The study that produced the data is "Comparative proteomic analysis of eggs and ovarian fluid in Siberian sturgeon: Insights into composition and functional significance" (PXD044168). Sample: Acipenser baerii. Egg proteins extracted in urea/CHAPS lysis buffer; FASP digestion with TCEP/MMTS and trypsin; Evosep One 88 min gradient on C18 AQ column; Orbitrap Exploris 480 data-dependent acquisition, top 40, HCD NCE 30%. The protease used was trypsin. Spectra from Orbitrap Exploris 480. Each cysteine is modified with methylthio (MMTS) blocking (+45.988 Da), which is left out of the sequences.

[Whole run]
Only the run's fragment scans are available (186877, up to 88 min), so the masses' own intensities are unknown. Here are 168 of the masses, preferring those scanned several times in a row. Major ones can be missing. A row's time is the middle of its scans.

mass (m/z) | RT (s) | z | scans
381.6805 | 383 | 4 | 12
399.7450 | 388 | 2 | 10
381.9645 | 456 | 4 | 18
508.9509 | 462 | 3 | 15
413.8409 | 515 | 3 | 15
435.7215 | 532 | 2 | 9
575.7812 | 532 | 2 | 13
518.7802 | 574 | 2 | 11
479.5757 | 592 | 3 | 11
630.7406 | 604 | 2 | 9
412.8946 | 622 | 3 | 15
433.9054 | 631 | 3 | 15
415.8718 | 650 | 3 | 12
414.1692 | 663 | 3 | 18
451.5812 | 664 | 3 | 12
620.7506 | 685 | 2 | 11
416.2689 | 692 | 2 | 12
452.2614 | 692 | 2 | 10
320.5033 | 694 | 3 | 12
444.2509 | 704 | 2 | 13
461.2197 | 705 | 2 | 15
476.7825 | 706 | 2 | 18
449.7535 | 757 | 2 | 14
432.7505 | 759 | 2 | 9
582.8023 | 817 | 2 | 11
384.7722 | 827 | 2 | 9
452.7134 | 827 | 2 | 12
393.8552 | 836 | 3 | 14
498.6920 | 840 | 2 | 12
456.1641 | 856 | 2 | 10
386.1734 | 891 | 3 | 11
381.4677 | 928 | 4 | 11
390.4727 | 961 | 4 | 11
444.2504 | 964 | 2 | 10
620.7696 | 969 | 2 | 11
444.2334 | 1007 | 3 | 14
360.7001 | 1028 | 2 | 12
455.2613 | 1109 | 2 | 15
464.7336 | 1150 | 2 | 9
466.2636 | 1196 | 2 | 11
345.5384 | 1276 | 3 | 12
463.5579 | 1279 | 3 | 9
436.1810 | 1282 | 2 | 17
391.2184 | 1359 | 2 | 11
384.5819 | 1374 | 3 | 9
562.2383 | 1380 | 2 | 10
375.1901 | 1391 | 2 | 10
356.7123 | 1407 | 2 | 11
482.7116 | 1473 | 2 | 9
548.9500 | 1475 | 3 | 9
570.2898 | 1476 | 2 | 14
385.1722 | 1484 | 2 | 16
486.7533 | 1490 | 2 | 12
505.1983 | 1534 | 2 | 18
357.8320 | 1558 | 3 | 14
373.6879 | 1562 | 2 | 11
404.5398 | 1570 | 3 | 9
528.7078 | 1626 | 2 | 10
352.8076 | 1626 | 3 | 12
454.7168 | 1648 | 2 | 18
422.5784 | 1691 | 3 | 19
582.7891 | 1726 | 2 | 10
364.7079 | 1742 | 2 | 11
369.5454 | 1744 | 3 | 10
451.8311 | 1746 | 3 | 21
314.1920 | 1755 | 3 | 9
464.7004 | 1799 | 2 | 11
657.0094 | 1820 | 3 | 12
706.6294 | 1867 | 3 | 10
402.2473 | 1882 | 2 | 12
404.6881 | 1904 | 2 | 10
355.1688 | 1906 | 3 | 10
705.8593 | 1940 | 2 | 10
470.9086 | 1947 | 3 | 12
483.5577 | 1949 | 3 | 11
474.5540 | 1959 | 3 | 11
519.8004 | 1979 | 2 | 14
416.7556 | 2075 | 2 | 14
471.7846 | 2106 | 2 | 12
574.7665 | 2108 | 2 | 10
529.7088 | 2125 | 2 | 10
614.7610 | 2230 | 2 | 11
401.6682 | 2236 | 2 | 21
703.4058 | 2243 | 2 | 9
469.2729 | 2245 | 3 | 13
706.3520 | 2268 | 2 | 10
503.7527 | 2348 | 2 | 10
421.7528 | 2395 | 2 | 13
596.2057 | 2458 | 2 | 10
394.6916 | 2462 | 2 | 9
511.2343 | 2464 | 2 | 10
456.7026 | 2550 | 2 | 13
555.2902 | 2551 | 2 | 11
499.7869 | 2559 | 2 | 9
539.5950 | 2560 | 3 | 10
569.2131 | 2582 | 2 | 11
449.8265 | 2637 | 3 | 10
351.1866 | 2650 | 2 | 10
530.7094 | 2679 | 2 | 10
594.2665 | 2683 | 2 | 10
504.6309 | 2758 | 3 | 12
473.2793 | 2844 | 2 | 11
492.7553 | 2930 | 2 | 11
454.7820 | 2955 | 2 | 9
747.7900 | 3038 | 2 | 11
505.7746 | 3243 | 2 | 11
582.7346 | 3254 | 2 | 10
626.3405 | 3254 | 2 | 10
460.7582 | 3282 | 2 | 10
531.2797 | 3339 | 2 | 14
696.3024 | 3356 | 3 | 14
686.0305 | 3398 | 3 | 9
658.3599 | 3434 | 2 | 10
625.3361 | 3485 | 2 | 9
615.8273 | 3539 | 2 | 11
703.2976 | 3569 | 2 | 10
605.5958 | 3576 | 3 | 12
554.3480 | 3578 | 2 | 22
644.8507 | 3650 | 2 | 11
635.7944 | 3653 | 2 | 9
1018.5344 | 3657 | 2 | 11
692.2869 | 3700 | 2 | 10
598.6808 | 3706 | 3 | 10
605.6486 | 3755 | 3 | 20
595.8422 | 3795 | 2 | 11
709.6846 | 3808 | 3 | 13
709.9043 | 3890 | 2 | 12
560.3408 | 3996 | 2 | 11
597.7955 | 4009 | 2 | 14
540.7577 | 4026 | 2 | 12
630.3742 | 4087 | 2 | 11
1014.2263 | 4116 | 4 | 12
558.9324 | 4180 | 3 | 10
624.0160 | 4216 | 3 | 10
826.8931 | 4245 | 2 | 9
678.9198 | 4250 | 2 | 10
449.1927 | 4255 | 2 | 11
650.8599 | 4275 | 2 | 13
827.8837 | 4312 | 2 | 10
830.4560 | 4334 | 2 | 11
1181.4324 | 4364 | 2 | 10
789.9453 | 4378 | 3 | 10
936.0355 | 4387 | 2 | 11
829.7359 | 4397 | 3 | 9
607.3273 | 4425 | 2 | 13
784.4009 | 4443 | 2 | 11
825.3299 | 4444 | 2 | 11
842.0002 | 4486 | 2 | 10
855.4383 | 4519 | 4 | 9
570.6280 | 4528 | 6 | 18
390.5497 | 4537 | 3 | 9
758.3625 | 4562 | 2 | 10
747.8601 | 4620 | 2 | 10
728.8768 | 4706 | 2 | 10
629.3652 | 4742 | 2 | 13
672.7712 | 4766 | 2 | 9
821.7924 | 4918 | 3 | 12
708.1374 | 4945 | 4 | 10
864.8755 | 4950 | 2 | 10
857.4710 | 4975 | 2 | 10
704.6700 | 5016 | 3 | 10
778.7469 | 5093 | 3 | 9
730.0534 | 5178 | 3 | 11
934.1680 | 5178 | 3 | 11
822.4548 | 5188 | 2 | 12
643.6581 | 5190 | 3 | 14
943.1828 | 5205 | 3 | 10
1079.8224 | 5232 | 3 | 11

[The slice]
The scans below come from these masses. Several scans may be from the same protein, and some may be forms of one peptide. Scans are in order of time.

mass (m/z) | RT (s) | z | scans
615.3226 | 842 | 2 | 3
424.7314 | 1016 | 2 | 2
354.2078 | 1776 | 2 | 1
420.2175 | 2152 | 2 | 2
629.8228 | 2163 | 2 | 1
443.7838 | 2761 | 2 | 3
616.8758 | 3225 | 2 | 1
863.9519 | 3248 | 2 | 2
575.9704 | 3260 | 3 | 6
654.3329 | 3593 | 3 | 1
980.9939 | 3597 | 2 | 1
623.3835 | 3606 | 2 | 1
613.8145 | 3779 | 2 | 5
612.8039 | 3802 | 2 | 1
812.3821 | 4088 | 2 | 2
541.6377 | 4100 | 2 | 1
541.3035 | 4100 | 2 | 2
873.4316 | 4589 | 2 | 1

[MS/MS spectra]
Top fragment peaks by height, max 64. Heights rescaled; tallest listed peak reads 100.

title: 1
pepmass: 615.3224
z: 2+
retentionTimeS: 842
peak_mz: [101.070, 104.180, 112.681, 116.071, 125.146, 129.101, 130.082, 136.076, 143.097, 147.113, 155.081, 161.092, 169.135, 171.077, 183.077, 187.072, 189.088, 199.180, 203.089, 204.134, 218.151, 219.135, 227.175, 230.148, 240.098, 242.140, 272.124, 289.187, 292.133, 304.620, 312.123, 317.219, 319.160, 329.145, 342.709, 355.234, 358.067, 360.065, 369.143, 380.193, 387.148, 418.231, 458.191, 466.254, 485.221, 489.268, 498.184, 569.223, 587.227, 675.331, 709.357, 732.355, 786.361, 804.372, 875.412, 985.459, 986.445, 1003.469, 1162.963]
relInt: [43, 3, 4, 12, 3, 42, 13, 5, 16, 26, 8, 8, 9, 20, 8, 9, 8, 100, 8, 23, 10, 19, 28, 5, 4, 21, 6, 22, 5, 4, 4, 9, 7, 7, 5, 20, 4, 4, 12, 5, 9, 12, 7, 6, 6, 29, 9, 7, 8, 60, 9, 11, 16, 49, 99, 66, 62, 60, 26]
Fragment assignments: 101.07 is immonium Q, 129.10 is y1-H2O, 147.11 is y1, 187.07 is internal EG, 199.18 is a2, 218.15 is y2, 227.18 is b2, 272.12 is internal AEA, 289.19 is y3, 329.15 is internal QAE, 355.23 is b3, 387.15 is internal AEGE, 418.23 is y4, 489.27 is y5, 675.33 is y7, 786.36 is y8-H2O, 804.37 is y8, 875.41 is y9, 985.46 is y10-H2O, 986.45 is y10-NH3, 1003.47 is y10
Sequence: IIQAEGEAEAAK
Posterior probability: 0.99
Close rivals: none found
Protein: Prohibitin (Phb2, A0AAD8D507, Acipenser oxyrinchus)

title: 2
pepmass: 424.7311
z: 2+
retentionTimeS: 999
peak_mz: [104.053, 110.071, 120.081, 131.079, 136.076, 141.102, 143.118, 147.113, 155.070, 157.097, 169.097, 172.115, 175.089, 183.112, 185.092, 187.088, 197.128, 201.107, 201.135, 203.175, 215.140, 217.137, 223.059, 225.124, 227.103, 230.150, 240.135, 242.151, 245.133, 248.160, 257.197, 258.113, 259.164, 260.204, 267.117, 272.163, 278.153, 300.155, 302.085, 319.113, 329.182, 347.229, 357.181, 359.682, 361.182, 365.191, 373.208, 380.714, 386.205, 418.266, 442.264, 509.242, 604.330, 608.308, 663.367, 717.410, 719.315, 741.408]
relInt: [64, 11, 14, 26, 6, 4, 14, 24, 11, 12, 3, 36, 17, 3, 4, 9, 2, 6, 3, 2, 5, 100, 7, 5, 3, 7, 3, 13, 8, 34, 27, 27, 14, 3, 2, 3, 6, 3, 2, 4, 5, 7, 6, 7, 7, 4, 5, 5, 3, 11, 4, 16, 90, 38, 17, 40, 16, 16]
Fragment assignments: 104.05 is immonium M, 147.11 is y1, 217.14 is a2, 230.15 is y2-H2O, 245.13 is b2, 248.16 is y2, 272.16 is internal AVT, 300.16 is internal LGE, 347.23 is y3, 418.27 is y4, 604.33 is y6, 717.41 is y7
Sequence: MLGEAVTK
Posterior probability: 0.99
Close rivals: none found
Protein: Prohibitin (Phb2, A0AAD8D507, Acipenser oxyrinchus)

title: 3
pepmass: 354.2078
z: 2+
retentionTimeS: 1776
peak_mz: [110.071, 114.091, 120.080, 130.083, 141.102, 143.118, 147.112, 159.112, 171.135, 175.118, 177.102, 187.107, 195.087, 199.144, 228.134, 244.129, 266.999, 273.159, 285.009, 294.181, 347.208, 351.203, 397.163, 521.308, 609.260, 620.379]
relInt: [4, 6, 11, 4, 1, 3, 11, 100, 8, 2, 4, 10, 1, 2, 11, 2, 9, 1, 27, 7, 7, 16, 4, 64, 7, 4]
Fragment assignments: 120.08 is immonium F, 147.11 is y1, 159.11 is a2, 187.11 is b2, 228.13 is internal GLG, 244.13 is b3, 294.18 is y2, 351.20 is y3, 521.31 is y5, 620.38 is y6
Sequence: SVGLGFK
Posterior probability: 0.99
Close rivals: none found
Protein: Small ribosomal subunit protein uS17 (rps11, A0AAD8FSZ4, Acipenser oxyrinchus)

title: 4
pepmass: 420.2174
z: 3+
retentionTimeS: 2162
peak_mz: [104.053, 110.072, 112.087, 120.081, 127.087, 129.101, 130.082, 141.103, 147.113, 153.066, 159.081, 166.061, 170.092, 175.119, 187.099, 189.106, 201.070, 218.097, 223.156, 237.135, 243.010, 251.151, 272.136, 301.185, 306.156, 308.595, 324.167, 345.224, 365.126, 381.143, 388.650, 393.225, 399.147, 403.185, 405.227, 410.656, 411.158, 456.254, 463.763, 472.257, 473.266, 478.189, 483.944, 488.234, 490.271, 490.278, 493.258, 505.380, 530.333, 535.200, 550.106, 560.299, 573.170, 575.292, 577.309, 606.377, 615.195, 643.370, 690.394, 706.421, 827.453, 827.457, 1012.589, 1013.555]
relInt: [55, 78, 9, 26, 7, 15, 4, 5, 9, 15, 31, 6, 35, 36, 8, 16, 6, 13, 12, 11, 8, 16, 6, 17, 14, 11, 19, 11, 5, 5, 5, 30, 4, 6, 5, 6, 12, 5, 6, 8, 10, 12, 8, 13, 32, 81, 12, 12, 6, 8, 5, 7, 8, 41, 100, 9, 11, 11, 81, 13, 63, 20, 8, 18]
Fragment assignments: 104.05 is immonium M, 110.07 is immonium H, 112.09 is immonium R-NH3, 120.08 is immonium F, 175.12 is y1, 218.10 is a2, 223.16 is internal HL-CO, 237.14 is internal VH, 251.15 is internal HL, 306.16 is internal SVH-H2O, 324.17 is internal SVH, 393.23 is y3, 405.23 is y7-H2O++, 463.76 is y8++, 490.28 is y4, 577.31 is y5, 690.39 is y6, 827.45 is y7, 1013.56 is y9
Sequence: NMSVHLSPAFR
Posterior probability: 0.99
Close rivals: none found
Protein: Small ribosomal subunit protein uS17 (rps11, A0AAD8FSZ4, Acipenser oxyrinchus)

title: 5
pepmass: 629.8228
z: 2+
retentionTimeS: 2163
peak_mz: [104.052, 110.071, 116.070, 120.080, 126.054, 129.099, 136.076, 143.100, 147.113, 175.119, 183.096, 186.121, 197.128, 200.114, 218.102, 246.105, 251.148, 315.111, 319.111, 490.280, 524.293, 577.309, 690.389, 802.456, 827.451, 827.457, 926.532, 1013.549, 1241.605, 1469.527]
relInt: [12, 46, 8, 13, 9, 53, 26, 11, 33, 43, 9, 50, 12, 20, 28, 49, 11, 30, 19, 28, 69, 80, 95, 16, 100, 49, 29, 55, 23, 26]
The same neutral mass as scan 4, at another charge and at about the same time. Shared peaks include scan 4's y1, y4, y5, y6, y7 and y9.
Fragment assignments: 104.05 is immonium M, 110.07 is immonium H, 120.08 is immonium F, 175.12 is y1, 251.15 is internal HL, 315.11 is b3-H2O, 490.28 is y4, 577.31 is y5, 690.39 is y6, 827.45 is y7, 926.53 is y8, 1013.55 is y9
Sequence: NMSVHLSPAFR
Posterior probability: 0.99
Close rivals: none found
Protein: Small ribosomal subunit protein uS17 (rps11, A0AAD8FSZ4, Acipenser oxyrinchus)

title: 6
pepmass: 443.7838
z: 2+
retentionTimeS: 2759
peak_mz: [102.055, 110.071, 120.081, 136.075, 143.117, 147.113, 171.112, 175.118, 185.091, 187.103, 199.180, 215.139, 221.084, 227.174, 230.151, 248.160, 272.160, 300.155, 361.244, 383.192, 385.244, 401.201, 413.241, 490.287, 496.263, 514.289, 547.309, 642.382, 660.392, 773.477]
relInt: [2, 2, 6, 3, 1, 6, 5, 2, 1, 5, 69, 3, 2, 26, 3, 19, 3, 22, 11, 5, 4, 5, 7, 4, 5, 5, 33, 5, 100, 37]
Fragment assignments: 102.06 is immonium E, 143.12 is internal LG-CO, 147.11 is y1, 171.11 is internal LG, 199.18 is a2, 215.14 is internal LT, 227.17 is b2, 230.15 is y2-H2O, 248.16 is y2, 300.16 is internal LGE, 361.24 is y3, 401.20 is internal GELT, 413.24 is internal LLGE, 490.29 is y4, 547.31 is y5, 642.38 is y6-H2O, 660.39 is y6, 773.48 is y7
Sequence: ILLGELTK
Posterior probability: 0.99
Close rivals: none found
Protein: Small ribosomal subunit protein uS17 (rps11, A0AAD8FSZ4, Acipenser oxyrinchus)

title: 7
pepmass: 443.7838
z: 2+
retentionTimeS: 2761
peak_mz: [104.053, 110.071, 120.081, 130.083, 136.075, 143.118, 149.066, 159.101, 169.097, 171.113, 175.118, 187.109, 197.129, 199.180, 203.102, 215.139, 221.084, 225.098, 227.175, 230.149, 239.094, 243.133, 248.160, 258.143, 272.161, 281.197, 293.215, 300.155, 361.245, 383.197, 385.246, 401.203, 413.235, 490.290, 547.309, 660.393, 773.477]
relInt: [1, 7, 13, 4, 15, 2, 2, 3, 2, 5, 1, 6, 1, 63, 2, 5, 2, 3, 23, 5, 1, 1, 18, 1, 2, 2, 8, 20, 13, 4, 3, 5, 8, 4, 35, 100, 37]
The same precursor as scan 6 and at about the same time. Shared peaks include scan 6's b2, y2, y3, y4, y5, y6 and y7.
Fragment assignments: 143.12 is internal LG-CO, 171.11 is internal LG, 197.13 is internal LT-H2O, 199.18 is a2, 215.14 is internal LT, 227.18 is b2, 230.15 is y2-H2O, 243.13 is internal EL, 248.16 is y2, 300.16 is internal LGE, 361.25 is y3, 401.20 is internal GELT, 490.29 is y4, 547.31 is y5, 660.39 is y6, 773.48 is y7
Sequence: ILLGELTK
Posterior probability: 0.99
Close rivals: none found
Protein: Small ribosomal subunit protein uS17 (rps11, A0AAD8FSZ4, Acipenser oxyrinchus)

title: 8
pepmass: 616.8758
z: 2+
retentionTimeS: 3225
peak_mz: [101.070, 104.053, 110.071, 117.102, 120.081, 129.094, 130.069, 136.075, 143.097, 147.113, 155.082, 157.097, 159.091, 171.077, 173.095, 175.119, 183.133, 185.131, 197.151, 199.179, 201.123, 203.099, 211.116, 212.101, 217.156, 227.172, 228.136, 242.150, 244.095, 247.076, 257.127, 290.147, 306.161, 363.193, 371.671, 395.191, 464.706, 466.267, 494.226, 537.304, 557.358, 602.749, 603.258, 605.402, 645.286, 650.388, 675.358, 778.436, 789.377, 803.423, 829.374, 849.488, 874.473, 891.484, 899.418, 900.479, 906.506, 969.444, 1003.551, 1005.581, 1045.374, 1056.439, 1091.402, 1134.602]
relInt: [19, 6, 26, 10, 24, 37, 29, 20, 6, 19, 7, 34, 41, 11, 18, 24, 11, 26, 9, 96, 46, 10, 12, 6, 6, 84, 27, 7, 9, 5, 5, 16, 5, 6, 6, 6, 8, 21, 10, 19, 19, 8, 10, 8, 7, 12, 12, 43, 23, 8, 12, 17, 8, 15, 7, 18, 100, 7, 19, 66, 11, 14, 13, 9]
Fragment assignments: 136.08 is immonium Y, 147.11 is y1, 199.18 is a2, 227.17 is b2, 228.14 is internal VGA, 242.15 is internal GAL, 257.13 is internal GAGA, 466.27 is y4, 537.30 is y5, 650.39 is y6, 849.49 is y9, 906.51 is y10, 1005.58 is y11
Sequence: LLVGAGALAYGVK via the M+1 peak
Posterior probability: 0.99
Close rivals: none found
Protein: a variant or close relative of Prohibitin (Phb2, A0AAD8D507, Acipenser oxyrinchus)

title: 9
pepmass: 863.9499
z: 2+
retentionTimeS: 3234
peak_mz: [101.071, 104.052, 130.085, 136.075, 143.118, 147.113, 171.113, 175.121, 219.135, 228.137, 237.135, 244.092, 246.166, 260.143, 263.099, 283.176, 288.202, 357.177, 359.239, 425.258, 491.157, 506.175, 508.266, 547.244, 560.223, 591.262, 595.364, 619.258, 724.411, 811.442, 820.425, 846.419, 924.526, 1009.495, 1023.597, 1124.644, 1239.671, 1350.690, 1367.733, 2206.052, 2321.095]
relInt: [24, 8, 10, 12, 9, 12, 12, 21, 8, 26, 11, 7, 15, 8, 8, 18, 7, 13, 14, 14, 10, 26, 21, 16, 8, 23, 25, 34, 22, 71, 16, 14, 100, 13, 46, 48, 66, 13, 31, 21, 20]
Fragment assignments: 101.07 is immonium Q, 104.05 is immonium M, 143.12 is a2, 171.11 is b2, 175.12 is y1, 228.14 is b3, 244.09 is internal QD, 288.20 is y2, 425.26 is y3, 595.36 is y5, 724.41 is y6, 811.44 is y7, 924.53 is y8, 1023.60 is y9, 1124.64 is y10, 1239.67 is y11, 1350.69 is y12-NH3, 1367.73 is y12
Sequence: LGGMQDTVLSEGLHIR via the M+1 peak
Posterior probability: 0.65
Close rivals: IGGMQDTVLSEGLHIR via the M+1 peak, 0.30
The I/L forms fit the peaks equally well.
Protein: Prohibitin (Phb2, A0AAD8D507, Acipenser oxyrinchus)

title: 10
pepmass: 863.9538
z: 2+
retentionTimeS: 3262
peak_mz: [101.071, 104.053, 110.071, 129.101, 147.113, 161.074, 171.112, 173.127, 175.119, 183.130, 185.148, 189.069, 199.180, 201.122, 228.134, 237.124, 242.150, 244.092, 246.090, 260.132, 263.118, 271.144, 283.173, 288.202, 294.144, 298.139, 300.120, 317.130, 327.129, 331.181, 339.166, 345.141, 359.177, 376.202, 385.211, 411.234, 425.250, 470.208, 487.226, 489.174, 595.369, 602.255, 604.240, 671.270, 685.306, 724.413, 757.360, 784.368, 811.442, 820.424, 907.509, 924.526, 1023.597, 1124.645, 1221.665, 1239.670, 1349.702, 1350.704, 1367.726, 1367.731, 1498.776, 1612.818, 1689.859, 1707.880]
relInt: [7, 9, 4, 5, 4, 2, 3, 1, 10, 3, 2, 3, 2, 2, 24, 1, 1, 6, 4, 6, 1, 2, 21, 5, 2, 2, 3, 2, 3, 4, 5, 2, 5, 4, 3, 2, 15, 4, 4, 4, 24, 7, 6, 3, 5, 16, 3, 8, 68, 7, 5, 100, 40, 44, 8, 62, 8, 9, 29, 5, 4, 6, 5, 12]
Fragment assignments: 101.07 is immonium Q, 104.05 is immonium M, 110.07 is immonium H, 161.07 is internal GM-CO, 171.11 is b2, 173.13 is internal TV-CO, 175.12 is y1, 189.07 is internal GM, 201.12 is internal TV, 228.13 is b3, 244.09 is internal QD, 246.09 is internal GGM, 288.20 is y2, 317.13 is internal GMQ, 327.13 is internal QDT-H2O, 331.18 is a4, 345.14 is internal QDT, 359.18 is b4, 470.21 is b5-NH3, 487.23 is b5, 595.37 is y5, 602.26 is b6, 685.31 is b7-H2O, 724.41 is y6, 784.37 is b8-H2O, 811.44 is y7, 907.51 is y8-NH3, 924.53 is y8, 1023.60 is y9, 1124.65 is y10, 1221.67 is y11-H2O, 1239.67 is y11, 1349.70 is y12-H2O, 1350.70 is y12-NH3, 1367.73 is y12, 1498.78 is y13, 1612.82 is y15
Sequence: LGGMQDTVLSEGLHIR via the M+1 peak
Posterior probability: 0.65
Close rivals: IGGMQDTVLSEGLHIR via the M+1 peak, 0.30
The I/L forms fit the peaks equally well.
Protein: Prohibitin (Phb2, A0AAD8D507, Acipenser oxyrinchus)

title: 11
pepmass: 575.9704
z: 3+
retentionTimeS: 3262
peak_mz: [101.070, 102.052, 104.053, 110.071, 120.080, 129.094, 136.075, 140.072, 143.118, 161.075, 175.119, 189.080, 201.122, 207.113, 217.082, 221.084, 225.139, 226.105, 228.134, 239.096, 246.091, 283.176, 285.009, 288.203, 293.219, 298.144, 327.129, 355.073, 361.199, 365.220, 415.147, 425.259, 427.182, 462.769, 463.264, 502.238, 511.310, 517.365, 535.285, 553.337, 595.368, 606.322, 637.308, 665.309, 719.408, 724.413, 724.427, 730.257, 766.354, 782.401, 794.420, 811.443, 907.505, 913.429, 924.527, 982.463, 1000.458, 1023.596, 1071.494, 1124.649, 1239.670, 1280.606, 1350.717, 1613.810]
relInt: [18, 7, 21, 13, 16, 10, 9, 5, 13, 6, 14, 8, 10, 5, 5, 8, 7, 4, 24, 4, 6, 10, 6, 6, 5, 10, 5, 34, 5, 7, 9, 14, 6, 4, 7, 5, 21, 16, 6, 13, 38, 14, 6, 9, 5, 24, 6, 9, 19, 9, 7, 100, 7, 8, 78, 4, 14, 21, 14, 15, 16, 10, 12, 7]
Fragment assignments: 101.07 is immonium Q, 104.05 is immonium M, 110.07 is immonium H, 143.12 is a2, 175.12 is y1, 201.12 is internal TV, 217.08 is internal DT, 228.13 is b3, 246.09 is internal GGM, 288.20 is y2, 425.26 is y3, 462.77 is y8++, 595.37 is y5, 724.41 is y6, 794.42 is y7-NH3, 811.44 is y7, 907.51 is y8-NH3, 924.53 is y8, 1023.60 is y9, 1124.65 is y10, 1239.67 is y11, 1350.72 is y12-NH3
Sequence: IGGMQDTVLSEGLHIR
Posterior probability: 0.50
Close rivals: LGGMQDTVLSEGLHIR, 0.50
The I/L forms fit the peaks equally well.
Protein: Prohibitin (Phb2, A0AAD8D507, Acipenser oxyrinchus)

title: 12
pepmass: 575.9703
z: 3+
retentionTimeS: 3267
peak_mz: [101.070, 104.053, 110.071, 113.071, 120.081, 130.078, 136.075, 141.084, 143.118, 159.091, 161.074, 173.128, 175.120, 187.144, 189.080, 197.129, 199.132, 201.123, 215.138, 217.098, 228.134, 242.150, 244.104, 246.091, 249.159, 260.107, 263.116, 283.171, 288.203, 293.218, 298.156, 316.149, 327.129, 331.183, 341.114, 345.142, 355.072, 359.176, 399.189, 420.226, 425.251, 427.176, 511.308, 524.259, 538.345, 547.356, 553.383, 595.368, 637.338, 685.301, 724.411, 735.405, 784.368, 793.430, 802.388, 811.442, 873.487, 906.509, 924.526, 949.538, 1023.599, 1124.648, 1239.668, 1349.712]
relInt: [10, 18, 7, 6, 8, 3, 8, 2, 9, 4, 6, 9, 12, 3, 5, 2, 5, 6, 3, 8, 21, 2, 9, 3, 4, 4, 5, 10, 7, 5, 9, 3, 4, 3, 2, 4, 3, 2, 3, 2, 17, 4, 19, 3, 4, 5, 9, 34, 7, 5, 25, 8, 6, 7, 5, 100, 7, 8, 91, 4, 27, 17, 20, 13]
Fragment assignments: 101.07 is immonium Q, 104.05 is immonium M, 110.07 is immonium H, 143.12 is a2, 173.13 is internal TV-CO, 175.12 is y1, 201.12 is internal TV, 228.13 is b3, 246.09 is internal GGM, 260.11 is internal MQ, 288.20 is y2, 316.15 is internal DTV, 327.13 is internal QDT-H2O, 331.18 is a4, 345.14 is internal QDT, 359.18 is b4, 538.35 is y4, 595.37 is y5, 685.30 is b7-H2O, 724.41 is y6, 784.37 is b8-H2O, 793.43 is y7-H2O, 811.44 is y7, 906.51 is y8-H2O, 924.53 is y8, 1023.60 is y9, 1124.65 is y10, 1239.67 is y11, 1349.71 is y12-H2O
Sequence: IGGMQDTVLSEGLHIR
Posterior probability: 0.50
Close rivals: LGGMQDTVLSEGLHIR, 0.50
The I/L forms fit the peaks equally well.
Protein: Prohibitin (Phb2, A0AAD8D507, Acipenser oxyrinchus)

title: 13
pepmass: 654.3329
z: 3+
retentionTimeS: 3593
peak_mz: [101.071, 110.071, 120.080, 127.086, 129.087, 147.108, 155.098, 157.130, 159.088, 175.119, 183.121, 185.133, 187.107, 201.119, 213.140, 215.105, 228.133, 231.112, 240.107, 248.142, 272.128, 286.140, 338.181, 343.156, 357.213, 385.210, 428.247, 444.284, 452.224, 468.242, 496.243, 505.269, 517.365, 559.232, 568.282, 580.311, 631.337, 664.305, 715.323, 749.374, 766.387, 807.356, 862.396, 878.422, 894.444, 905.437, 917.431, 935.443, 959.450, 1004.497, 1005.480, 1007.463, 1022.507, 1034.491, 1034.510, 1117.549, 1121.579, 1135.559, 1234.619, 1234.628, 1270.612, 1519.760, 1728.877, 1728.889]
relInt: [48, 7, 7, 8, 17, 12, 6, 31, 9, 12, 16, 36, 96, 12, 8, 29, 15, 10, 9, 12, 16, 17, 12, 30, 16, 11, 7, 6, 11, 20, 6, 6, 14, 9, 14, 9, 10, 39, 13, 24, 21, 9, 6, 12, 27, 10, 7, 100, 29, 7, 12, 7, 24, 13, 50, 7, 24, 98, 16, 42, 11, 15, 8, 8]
Fragment assignments: 101.07 is immonium Q, 187.11 is a2, 215.11 is b2, 228.13 is internal VQ, 286.14 is internal GDI, 357.21 is internal VTVG, 385.21 is internal VGDI, 444.28 is y4, 568.28 is y10++, 749.37 is y6, 878.42 is y7, 917.43 is y8-H2O, 935.44 is y8, 1034.51 is y9, 1117.55 is y10-H2O, 1135.56 is y10, 1234.63 is y11, 1519.76 is y14, 1728.88 is y16-H2O
Sequence: DVQVGDIVTVGECRPLSK
Posterior probability: 0.99
Close rivals: none found
Protein: Small ribosomal subunit protein uS17 (rps11, A0AAD8FSZ4, Acipenser oxyrinchus)

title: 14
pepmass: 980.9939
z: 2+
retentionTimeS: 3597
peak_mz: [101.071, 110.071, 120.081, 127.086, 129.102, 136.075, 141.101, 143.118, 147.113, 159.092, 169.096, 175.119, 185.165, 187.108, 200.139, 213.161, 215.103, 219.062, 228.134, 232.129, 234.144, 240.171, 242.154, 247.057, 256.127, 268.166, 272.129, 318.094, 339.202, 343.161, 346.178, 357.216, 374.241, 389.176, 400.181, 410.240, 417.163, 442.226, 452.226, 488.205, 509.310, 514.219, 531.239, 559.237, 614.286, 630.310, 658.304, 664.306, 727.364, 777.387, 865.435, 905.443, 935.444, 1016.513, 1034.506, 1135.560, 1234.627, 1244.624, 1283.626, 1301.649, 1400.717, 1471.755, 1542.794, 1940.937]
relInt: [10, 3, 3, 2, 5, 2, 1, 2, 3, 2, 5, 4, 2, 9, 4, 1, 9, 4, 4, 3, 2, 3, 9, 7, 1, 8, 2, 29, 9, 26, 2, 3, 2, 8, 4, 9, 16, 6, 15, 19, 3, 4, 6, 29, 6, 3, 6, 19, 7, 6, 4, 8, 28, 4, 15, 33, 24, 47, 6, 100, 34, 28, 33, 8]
Same neutral mass as scan 13, in a different charge state and at about the same time. Recurring here: scan 13's b2, y8, y9, y10 and y11.
Fragment assignments: 101.07 is immonium Q, 129.10 is y1-H2O, 147.11 is y1, 187.11 is a2, 215.10 is b2, 234.14 is y2, 343.16 is b3, 357.22 is internal VTVG, 400.18 is internal QVGD, 442.23 is b4, 727.36 is b7, 865.44 is y16-NH3++, 935.44 is y8, 1034.51 is y9, 1135.56 is y10, 1234.63 is y11
Sequence: DVQVGDIVTVGECRPLSK
Posterior probability: 0.99
Close rivals: none found
Protein: Small ribosomal subunit protein uS17 (rps11, A0AAD8FSZ4, Acipenser oxyrinchus)
Probable second peptide in the scan: CPAVAAVGPIEQLPDYNR, 2+, precursor 979.98. Ions: 175.12 is y1, 247.06 is b2, 318.09 is b3, 417.16 is b4, 452.23 is y3, 559.24 is b6, 658.30 is b7, 664.31 is y5, 777.39 is y6, 905.44 is y7, 1244.62 is y10, 1301.65 is y11, 1400.72 is y12, 1471.76 is y13, 1542.79 is y14

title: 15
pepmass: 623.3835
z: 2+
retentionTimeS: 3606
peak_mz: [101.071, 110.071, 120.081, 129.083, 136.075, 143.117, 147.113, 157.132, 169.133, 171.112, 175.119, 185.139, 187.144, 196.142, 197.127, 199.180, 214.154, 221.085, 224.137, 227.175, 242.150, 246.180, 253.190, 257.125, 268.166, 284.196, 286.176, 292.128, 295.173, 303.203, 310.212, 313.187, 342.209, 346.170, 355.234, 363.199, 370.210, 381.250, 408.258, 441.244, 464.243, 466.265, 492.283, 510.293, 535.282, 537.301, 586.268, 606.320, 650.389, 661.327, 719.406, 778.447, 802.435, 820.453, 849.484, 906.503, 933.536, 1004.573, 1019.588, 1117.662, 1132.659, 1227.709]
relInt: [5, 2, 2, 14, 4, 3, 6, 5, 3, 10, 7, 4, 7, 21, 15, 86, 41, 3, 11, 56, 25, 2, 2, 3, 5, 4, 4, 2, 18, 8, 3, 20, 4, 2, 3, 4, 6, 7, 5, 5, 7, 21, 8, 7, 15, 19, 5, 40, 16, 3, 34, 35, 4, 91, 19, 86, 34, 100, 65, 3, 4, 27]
Fragment assignments: 136.08 is immonium Y, 143.12 is internal LG-CO, 147.11 is y1, 171.11 is internal LG, 199.18 is a2, 227.18 is b2, 246.18 is y2, 257.13 is internal GAGA, 284.20 is internal LLG, 286.18 is y3-NH3, 292.13 is internal AYG, 303.20 is y3, 355.23 is internal LLGA, 466.27 is y4, 510.29 is y11++, 537.30 is y5, 650.39 is y6, 778.45 is y8, 849.48 is y9, 906.50 is y10, 1019.59 is y11, 1132.66 is y12
Sequence: LLLGAGALAYGVK
Posterior probability: 0.99
Close rivals: none found
Protein: Prohibitin (Phb2, A0AAD8D507, Acipenser oxyrinchus)
Probable second peptide in the scan: QIAITLAATSTR, 2+, precursor 623.36. Ions: 175.12 is y1, 242.15 is b2, 313.19 is b3, 363.20 is y3, 464.24 is y4, 535.28 is y5, 606.32 is y6, 719.41 is y7, 820.45 is y8, 933.54 is y9, 1004.57 is y10, 1117.66 is y11

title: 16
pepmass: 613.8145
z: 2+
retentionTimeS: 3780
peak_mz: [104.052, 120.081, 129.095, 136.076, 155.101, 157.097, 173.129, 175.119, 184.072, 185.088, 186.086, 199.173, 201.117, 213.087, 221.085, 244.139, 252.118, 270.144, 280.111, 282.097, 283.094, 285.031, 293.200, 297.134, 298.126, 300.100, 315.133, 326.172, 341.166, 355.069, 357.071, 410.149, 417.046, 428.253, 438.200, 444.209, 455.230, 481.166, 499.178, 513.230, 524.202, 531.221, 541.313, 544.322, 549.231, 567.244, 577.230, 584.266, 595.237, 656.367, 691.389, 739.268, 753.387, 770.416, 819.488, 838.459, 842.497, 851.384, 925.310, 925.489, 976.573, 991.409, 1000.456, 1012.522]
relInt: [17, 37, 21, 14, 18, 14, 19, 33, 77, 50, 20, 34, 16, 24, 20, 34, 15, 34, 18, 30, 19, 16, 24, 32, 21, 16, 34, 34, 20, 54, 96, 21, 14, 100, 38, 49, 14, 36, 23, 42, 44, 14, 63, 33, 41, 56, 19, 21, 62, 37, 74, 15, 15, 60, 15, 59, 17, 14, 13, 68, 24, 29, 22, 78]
Fragment assignments: 120.08 is immonium F, 175.12 is y1, 213.09 is b2, 544.32 is y4, 691.39 is y5, 838.46 is y6, 925.49 is y7, 1012.52 is y8
Sequence: DPSSFFQQLR via the M+2 peak
Posterior probability: 0.90
Close rivals: none found
Protein: Prohibitin (Phb2, A0AAD8D507, Acipenser oxyrinchus)

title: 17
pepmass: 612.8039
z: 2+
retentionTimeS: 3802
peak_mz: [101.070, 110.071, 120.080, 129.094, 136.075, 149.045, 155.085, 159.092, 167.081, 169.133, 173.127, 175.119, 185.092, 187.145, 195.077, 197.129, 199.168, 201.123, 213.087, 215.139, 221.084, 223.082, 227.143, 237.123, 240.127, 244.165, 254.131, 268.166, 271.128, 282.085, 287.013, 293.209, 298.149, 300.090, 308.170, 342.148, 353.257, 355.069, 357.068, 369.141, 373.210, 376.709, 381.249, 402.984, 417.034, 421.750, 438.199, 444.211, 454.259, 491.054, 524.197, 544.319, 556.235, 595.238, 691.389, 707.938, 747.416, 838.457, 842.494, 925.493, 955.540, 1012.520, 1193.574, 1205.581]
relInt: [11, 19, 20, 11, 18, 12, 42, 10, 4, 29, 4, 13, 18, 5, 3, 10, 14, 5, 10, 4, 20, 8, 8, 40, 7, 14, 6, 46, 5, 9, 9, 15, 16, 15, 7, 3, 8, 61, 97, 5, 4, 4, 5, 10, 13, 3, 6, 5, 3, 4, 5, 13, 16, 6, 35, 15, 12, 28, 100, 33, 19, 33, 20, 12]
Fragment assignments: 101.07 is immonium Q, 120.08 is immonium F, 175.12 is y1, 185.09 is a2, 195.08 is b2-H2O, 213.09 is b2, 369.14 is b4-H2O, 544.32 is y4, 691.39 is y5, 838.46 is y6, 925.49 is y7, 1012.52 is y8
Sequence: DPSSFFQQLR
Posterior probability: 0.99
Close rivals: none found
Protein: Prohibitin (Phb2, A0AAD8D507, Acipenser oxyrinchus)

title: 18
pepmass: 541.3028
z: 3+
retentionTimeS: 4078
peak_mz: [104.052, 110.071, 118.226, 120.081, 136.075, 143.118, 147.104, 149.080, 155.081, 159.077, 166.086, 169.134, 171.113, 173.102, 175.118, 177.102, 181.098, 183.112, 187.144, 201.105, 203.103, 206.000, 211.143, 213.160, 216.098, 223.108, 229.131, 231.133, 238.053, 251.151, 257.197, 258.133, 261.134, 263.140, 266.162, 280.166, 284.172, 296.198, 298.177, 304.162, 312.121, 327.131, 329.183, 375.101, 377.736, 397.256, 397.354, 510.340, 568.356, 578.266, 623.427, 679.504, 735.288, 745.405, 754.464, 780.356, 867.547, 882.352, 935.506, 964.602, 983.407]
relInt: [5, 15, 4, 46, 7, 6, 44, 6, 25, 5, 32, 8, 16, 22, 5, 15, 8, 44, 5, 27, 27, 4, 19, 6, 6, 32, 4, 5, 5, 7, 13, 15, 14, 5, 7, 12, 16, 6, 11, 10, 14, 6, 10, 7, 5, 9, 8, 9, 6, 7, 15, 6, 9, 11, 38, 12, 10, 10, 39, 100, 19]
Fragment assignments: 104.05 is immonium M, 110.07 is immonium H, 216.10 is internal ASG, 266.16 is y2-H2O, 284.17 is y2, 312.12 is b3-H2O, 329.18 is internal ASGL, 377.74 is y6++, 397.26 is y3, 510.34 is y4, 568.36 is internal PLMII, 623.43 is y5, 754.46 is y6, 867.55 is y7, 964.60 is y8
Sequence: EAEASGLPLMIIIHK
Posterior probability: 0.99
Close rivals: none found
Protein: Thioredoxin domain-containing protein 12 (EOD39_4386, A0A444UIM1, Acipenser ruthenus)

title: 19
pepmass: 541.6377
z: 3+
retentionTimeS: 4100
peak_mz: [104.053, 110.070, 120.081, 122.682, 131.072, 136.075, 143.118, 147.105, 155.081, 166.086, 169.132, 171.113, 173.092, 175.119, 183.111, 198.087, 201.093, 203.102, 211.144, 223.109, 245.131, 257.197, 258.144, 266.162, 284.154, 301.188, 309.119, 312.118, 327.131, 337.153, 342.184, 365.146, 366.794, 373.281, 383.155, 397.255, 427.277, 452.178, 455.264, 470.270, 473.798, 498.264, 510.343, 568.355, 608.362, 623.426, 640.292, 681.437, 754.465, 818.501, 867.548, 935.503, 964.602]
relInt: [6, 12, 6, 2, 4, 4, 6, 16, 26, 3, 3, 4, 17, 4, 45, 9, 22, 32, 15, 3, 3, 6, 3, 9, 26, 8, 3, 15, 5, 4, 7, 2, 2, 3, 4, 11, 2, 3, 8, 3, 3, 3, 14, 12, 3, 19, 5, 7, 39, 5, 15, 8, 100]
Fragment assignments: 104.05 is immonium M, 110.07 is immonium H, 143.12 is internal GL-CO, 171.11 is internal GL, 173.09 is a2, 211.14 is internal LP, 245.13 is internal LM, 258.14 is internal SGL, 266.16 is y2-H2O, 312.12 is b3-H2O, 342.18 is internal PLM, 383.16 is b4-H2O, 397.26 is y3, 510.34 is y4, 568.36 is internal PLMII, 623.43 is y5, 640.29 is b7-H2O, 681.44 is internal PLMIII, 754.47 is y6, 867.55 is y7, 964.60 is y8
Sequence: EAEASGLPLMIIIHK via the M+1 peak
Posterior probability: 0.90
Close rivals: none found
Protein: Thioredoxin domain-containing protein 12 (EOD39_4386, A0A444UIM1, Acipenser ruthenus)

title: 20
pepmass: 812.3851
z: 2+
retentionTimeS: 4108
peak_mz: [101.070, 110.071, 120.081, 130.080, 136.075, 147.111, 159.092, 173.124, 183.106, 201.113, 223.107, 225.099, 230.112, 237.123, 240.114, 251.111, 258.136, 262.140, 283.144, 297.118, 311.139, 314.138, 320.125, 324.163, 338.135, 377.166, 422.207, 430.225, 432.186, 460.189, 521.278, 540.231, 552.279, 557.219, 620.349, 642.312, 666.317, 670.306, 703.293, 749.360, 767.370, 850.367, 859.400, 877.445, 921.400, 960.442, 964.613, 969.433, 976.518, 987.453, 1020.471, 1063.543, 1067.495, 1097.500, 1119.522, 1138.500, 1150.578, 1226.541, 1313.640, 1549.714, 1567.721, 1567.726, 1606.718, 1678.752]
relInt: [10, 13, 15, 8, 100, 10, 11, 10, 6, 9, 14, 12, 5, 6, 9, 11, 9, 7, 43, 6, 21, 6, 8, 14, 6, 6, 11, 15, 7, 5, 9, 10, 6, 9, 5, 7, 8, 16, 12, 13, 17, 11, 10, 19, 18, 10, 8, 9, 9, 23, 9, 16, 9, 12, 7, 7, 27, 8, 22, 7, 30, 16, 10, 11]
Fragment assignments: 101.07 is immonium Q, 120.08 is immonium F, 136.08 is immonium Y, 147.11 is y1, 283.14 is a2, 311.14 is b2, 320.13 is internal YSS-H2O, 338.14 is internal YSS, 422.21 is y4, 430.23 is y8-H2O++, 521.28 is y5, 620.35 is y6, 877.45 is y8, 976.52 is y9, 1063.54 is y10, 1150.58 is y11, 1313.64 is y12
Sequence: YFYSSVEQVVSGMK
Posterior probability: 0.90
Close rivals: none found
Protein: Thioredoxin domain-containing protein 12 (EOD39_4386, A0A444UIM1, Acipenser ruthenus)
Probable second peptide in the scan: QQGYQVAFYYDDK, 2+, precursor 812.87. Ions: 262.14 is y2, 377.17 is y3, 540.23 is y4, 703.29 is y5, 850.37 is y6, 921.40 is y7, 1020.47 is y8

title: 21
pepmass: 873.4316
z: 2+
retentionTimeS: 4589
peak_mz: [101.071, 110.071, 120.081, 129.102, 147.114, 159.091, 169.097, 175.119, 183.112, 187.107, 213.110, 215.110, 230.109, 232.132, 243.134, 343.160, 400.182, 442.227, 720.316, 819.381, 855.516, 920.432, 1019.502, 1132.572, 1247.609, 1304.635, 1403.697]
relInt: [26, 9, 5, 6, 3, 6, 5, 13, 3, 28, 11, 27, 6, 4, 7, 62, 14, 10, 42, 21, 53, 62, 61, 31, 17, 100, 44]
Against scan 14, the neutral mass is about 215.12 Da lighter. Shared peaks include scan 14's b3 and b4. Shifted by that mass: that scan's y8 to 720.32 (y6 here), y9 to 819.38 (y7 here), y10 to 920.43 (y8 here), y11 to 1019.50 (y9 here).
Fragment assignments: 101.07 is immonium Q, 187.11 is a2, 343.16 is b3, 400.18 is internal QVGD, 442.23 is b4, 720.32 is y6, 819.38 is y7, 920.43 is y8, 1019.50 is y9, 1132.57 is y10, 1247.61 is y11, 1304.64 is y12, 1403.70 is y13
Sequence: DVQVGDIVTVGECRPL
Posterior probability: 0.99
Close rivals: none found
Protein: Small ribosomal subunit protein uS17 (rps11, A0AAD8FSZ4, Acipenser oxyrinchus)

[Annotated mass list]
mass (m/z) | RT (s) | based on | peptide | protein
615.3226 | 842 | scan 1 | IIQAEGEAEAAK | Phb2
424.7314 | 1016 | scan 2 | MLGEAVTK | Phb2
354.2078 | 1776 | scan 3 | SVGLGFK | rps11
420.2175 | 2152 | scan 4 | NMSVHLSPAFR | rps11
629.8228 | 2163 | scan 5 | NMSVHLSPAFR | rps11
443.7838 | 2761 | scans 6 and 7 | ILLGELTK | rps11
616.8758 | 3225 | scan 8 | LLVGAGALAYGVK via the M+1 peak | a variant or close relative of Phb2
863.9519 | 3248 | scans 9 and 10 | LGGMQDTVLSEGLHIR via the M+1 peak (I or L uncertain) | Phb2
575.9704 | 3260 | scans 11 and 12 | IGGMQDTVLSEGLHIR (I or L uncertain) | Phb2
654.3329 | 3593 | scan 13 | DVQVGDIVTVGECRPLSK | rps11
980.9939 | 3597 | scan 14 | DVQVGDIVTVGECRPLSK | rps11
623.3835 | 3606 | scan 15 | LLLGAGALAYGVK | Phb2
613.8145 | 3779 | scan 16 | DPSSFFQQLR via the M+2 peak | Phb2
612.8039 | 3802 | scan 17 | DPSSFFQQLR | Phb2
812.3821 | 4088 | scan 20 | YFYSSVEQVVSGMK | Thioredoxin domain-containing protein 12 (A0A444UIM1)
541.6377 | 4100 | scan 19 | EAEASGLPLMIIIHK via the M+1 peak | Thioredoxin domain-containing protein 12 (A0A444UIM1)
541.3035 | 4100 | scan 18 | EAEASGLPLMIIIHK | Thioredoxin domain-containing protein 12 (A0A444UIM1)
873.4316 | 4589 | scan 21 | DVQVGDIVTVGECRPL | rps11

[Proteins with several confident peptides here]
- Scans 1, 2, 8, 9, 10, 11, 12, 15, 16 and 17: 7 peptides of Prohibitin (Phb2, A0AAD8D507, Acipenser oxyrinchus) or of its close relatives.
- Scans 3, 4, 5, 6, 7, 13, 14 and 21: 5 peptides of Small ribosomal subunit protein uS17 (rps11, A0AAD8FSZ4, Acipenser oxyrinchus). These scans cover residues 32-39, 48-54 and 117-145 of its 167 residues.
- Scans 18, 19 and 20: 2 peptides of Thioredoxin domain-containing protein 12 (EOD39_4386, A0A444UIM1, Acipenser ruthenus). These scans cover residues 51-65 and 140-153 of its 173 residues.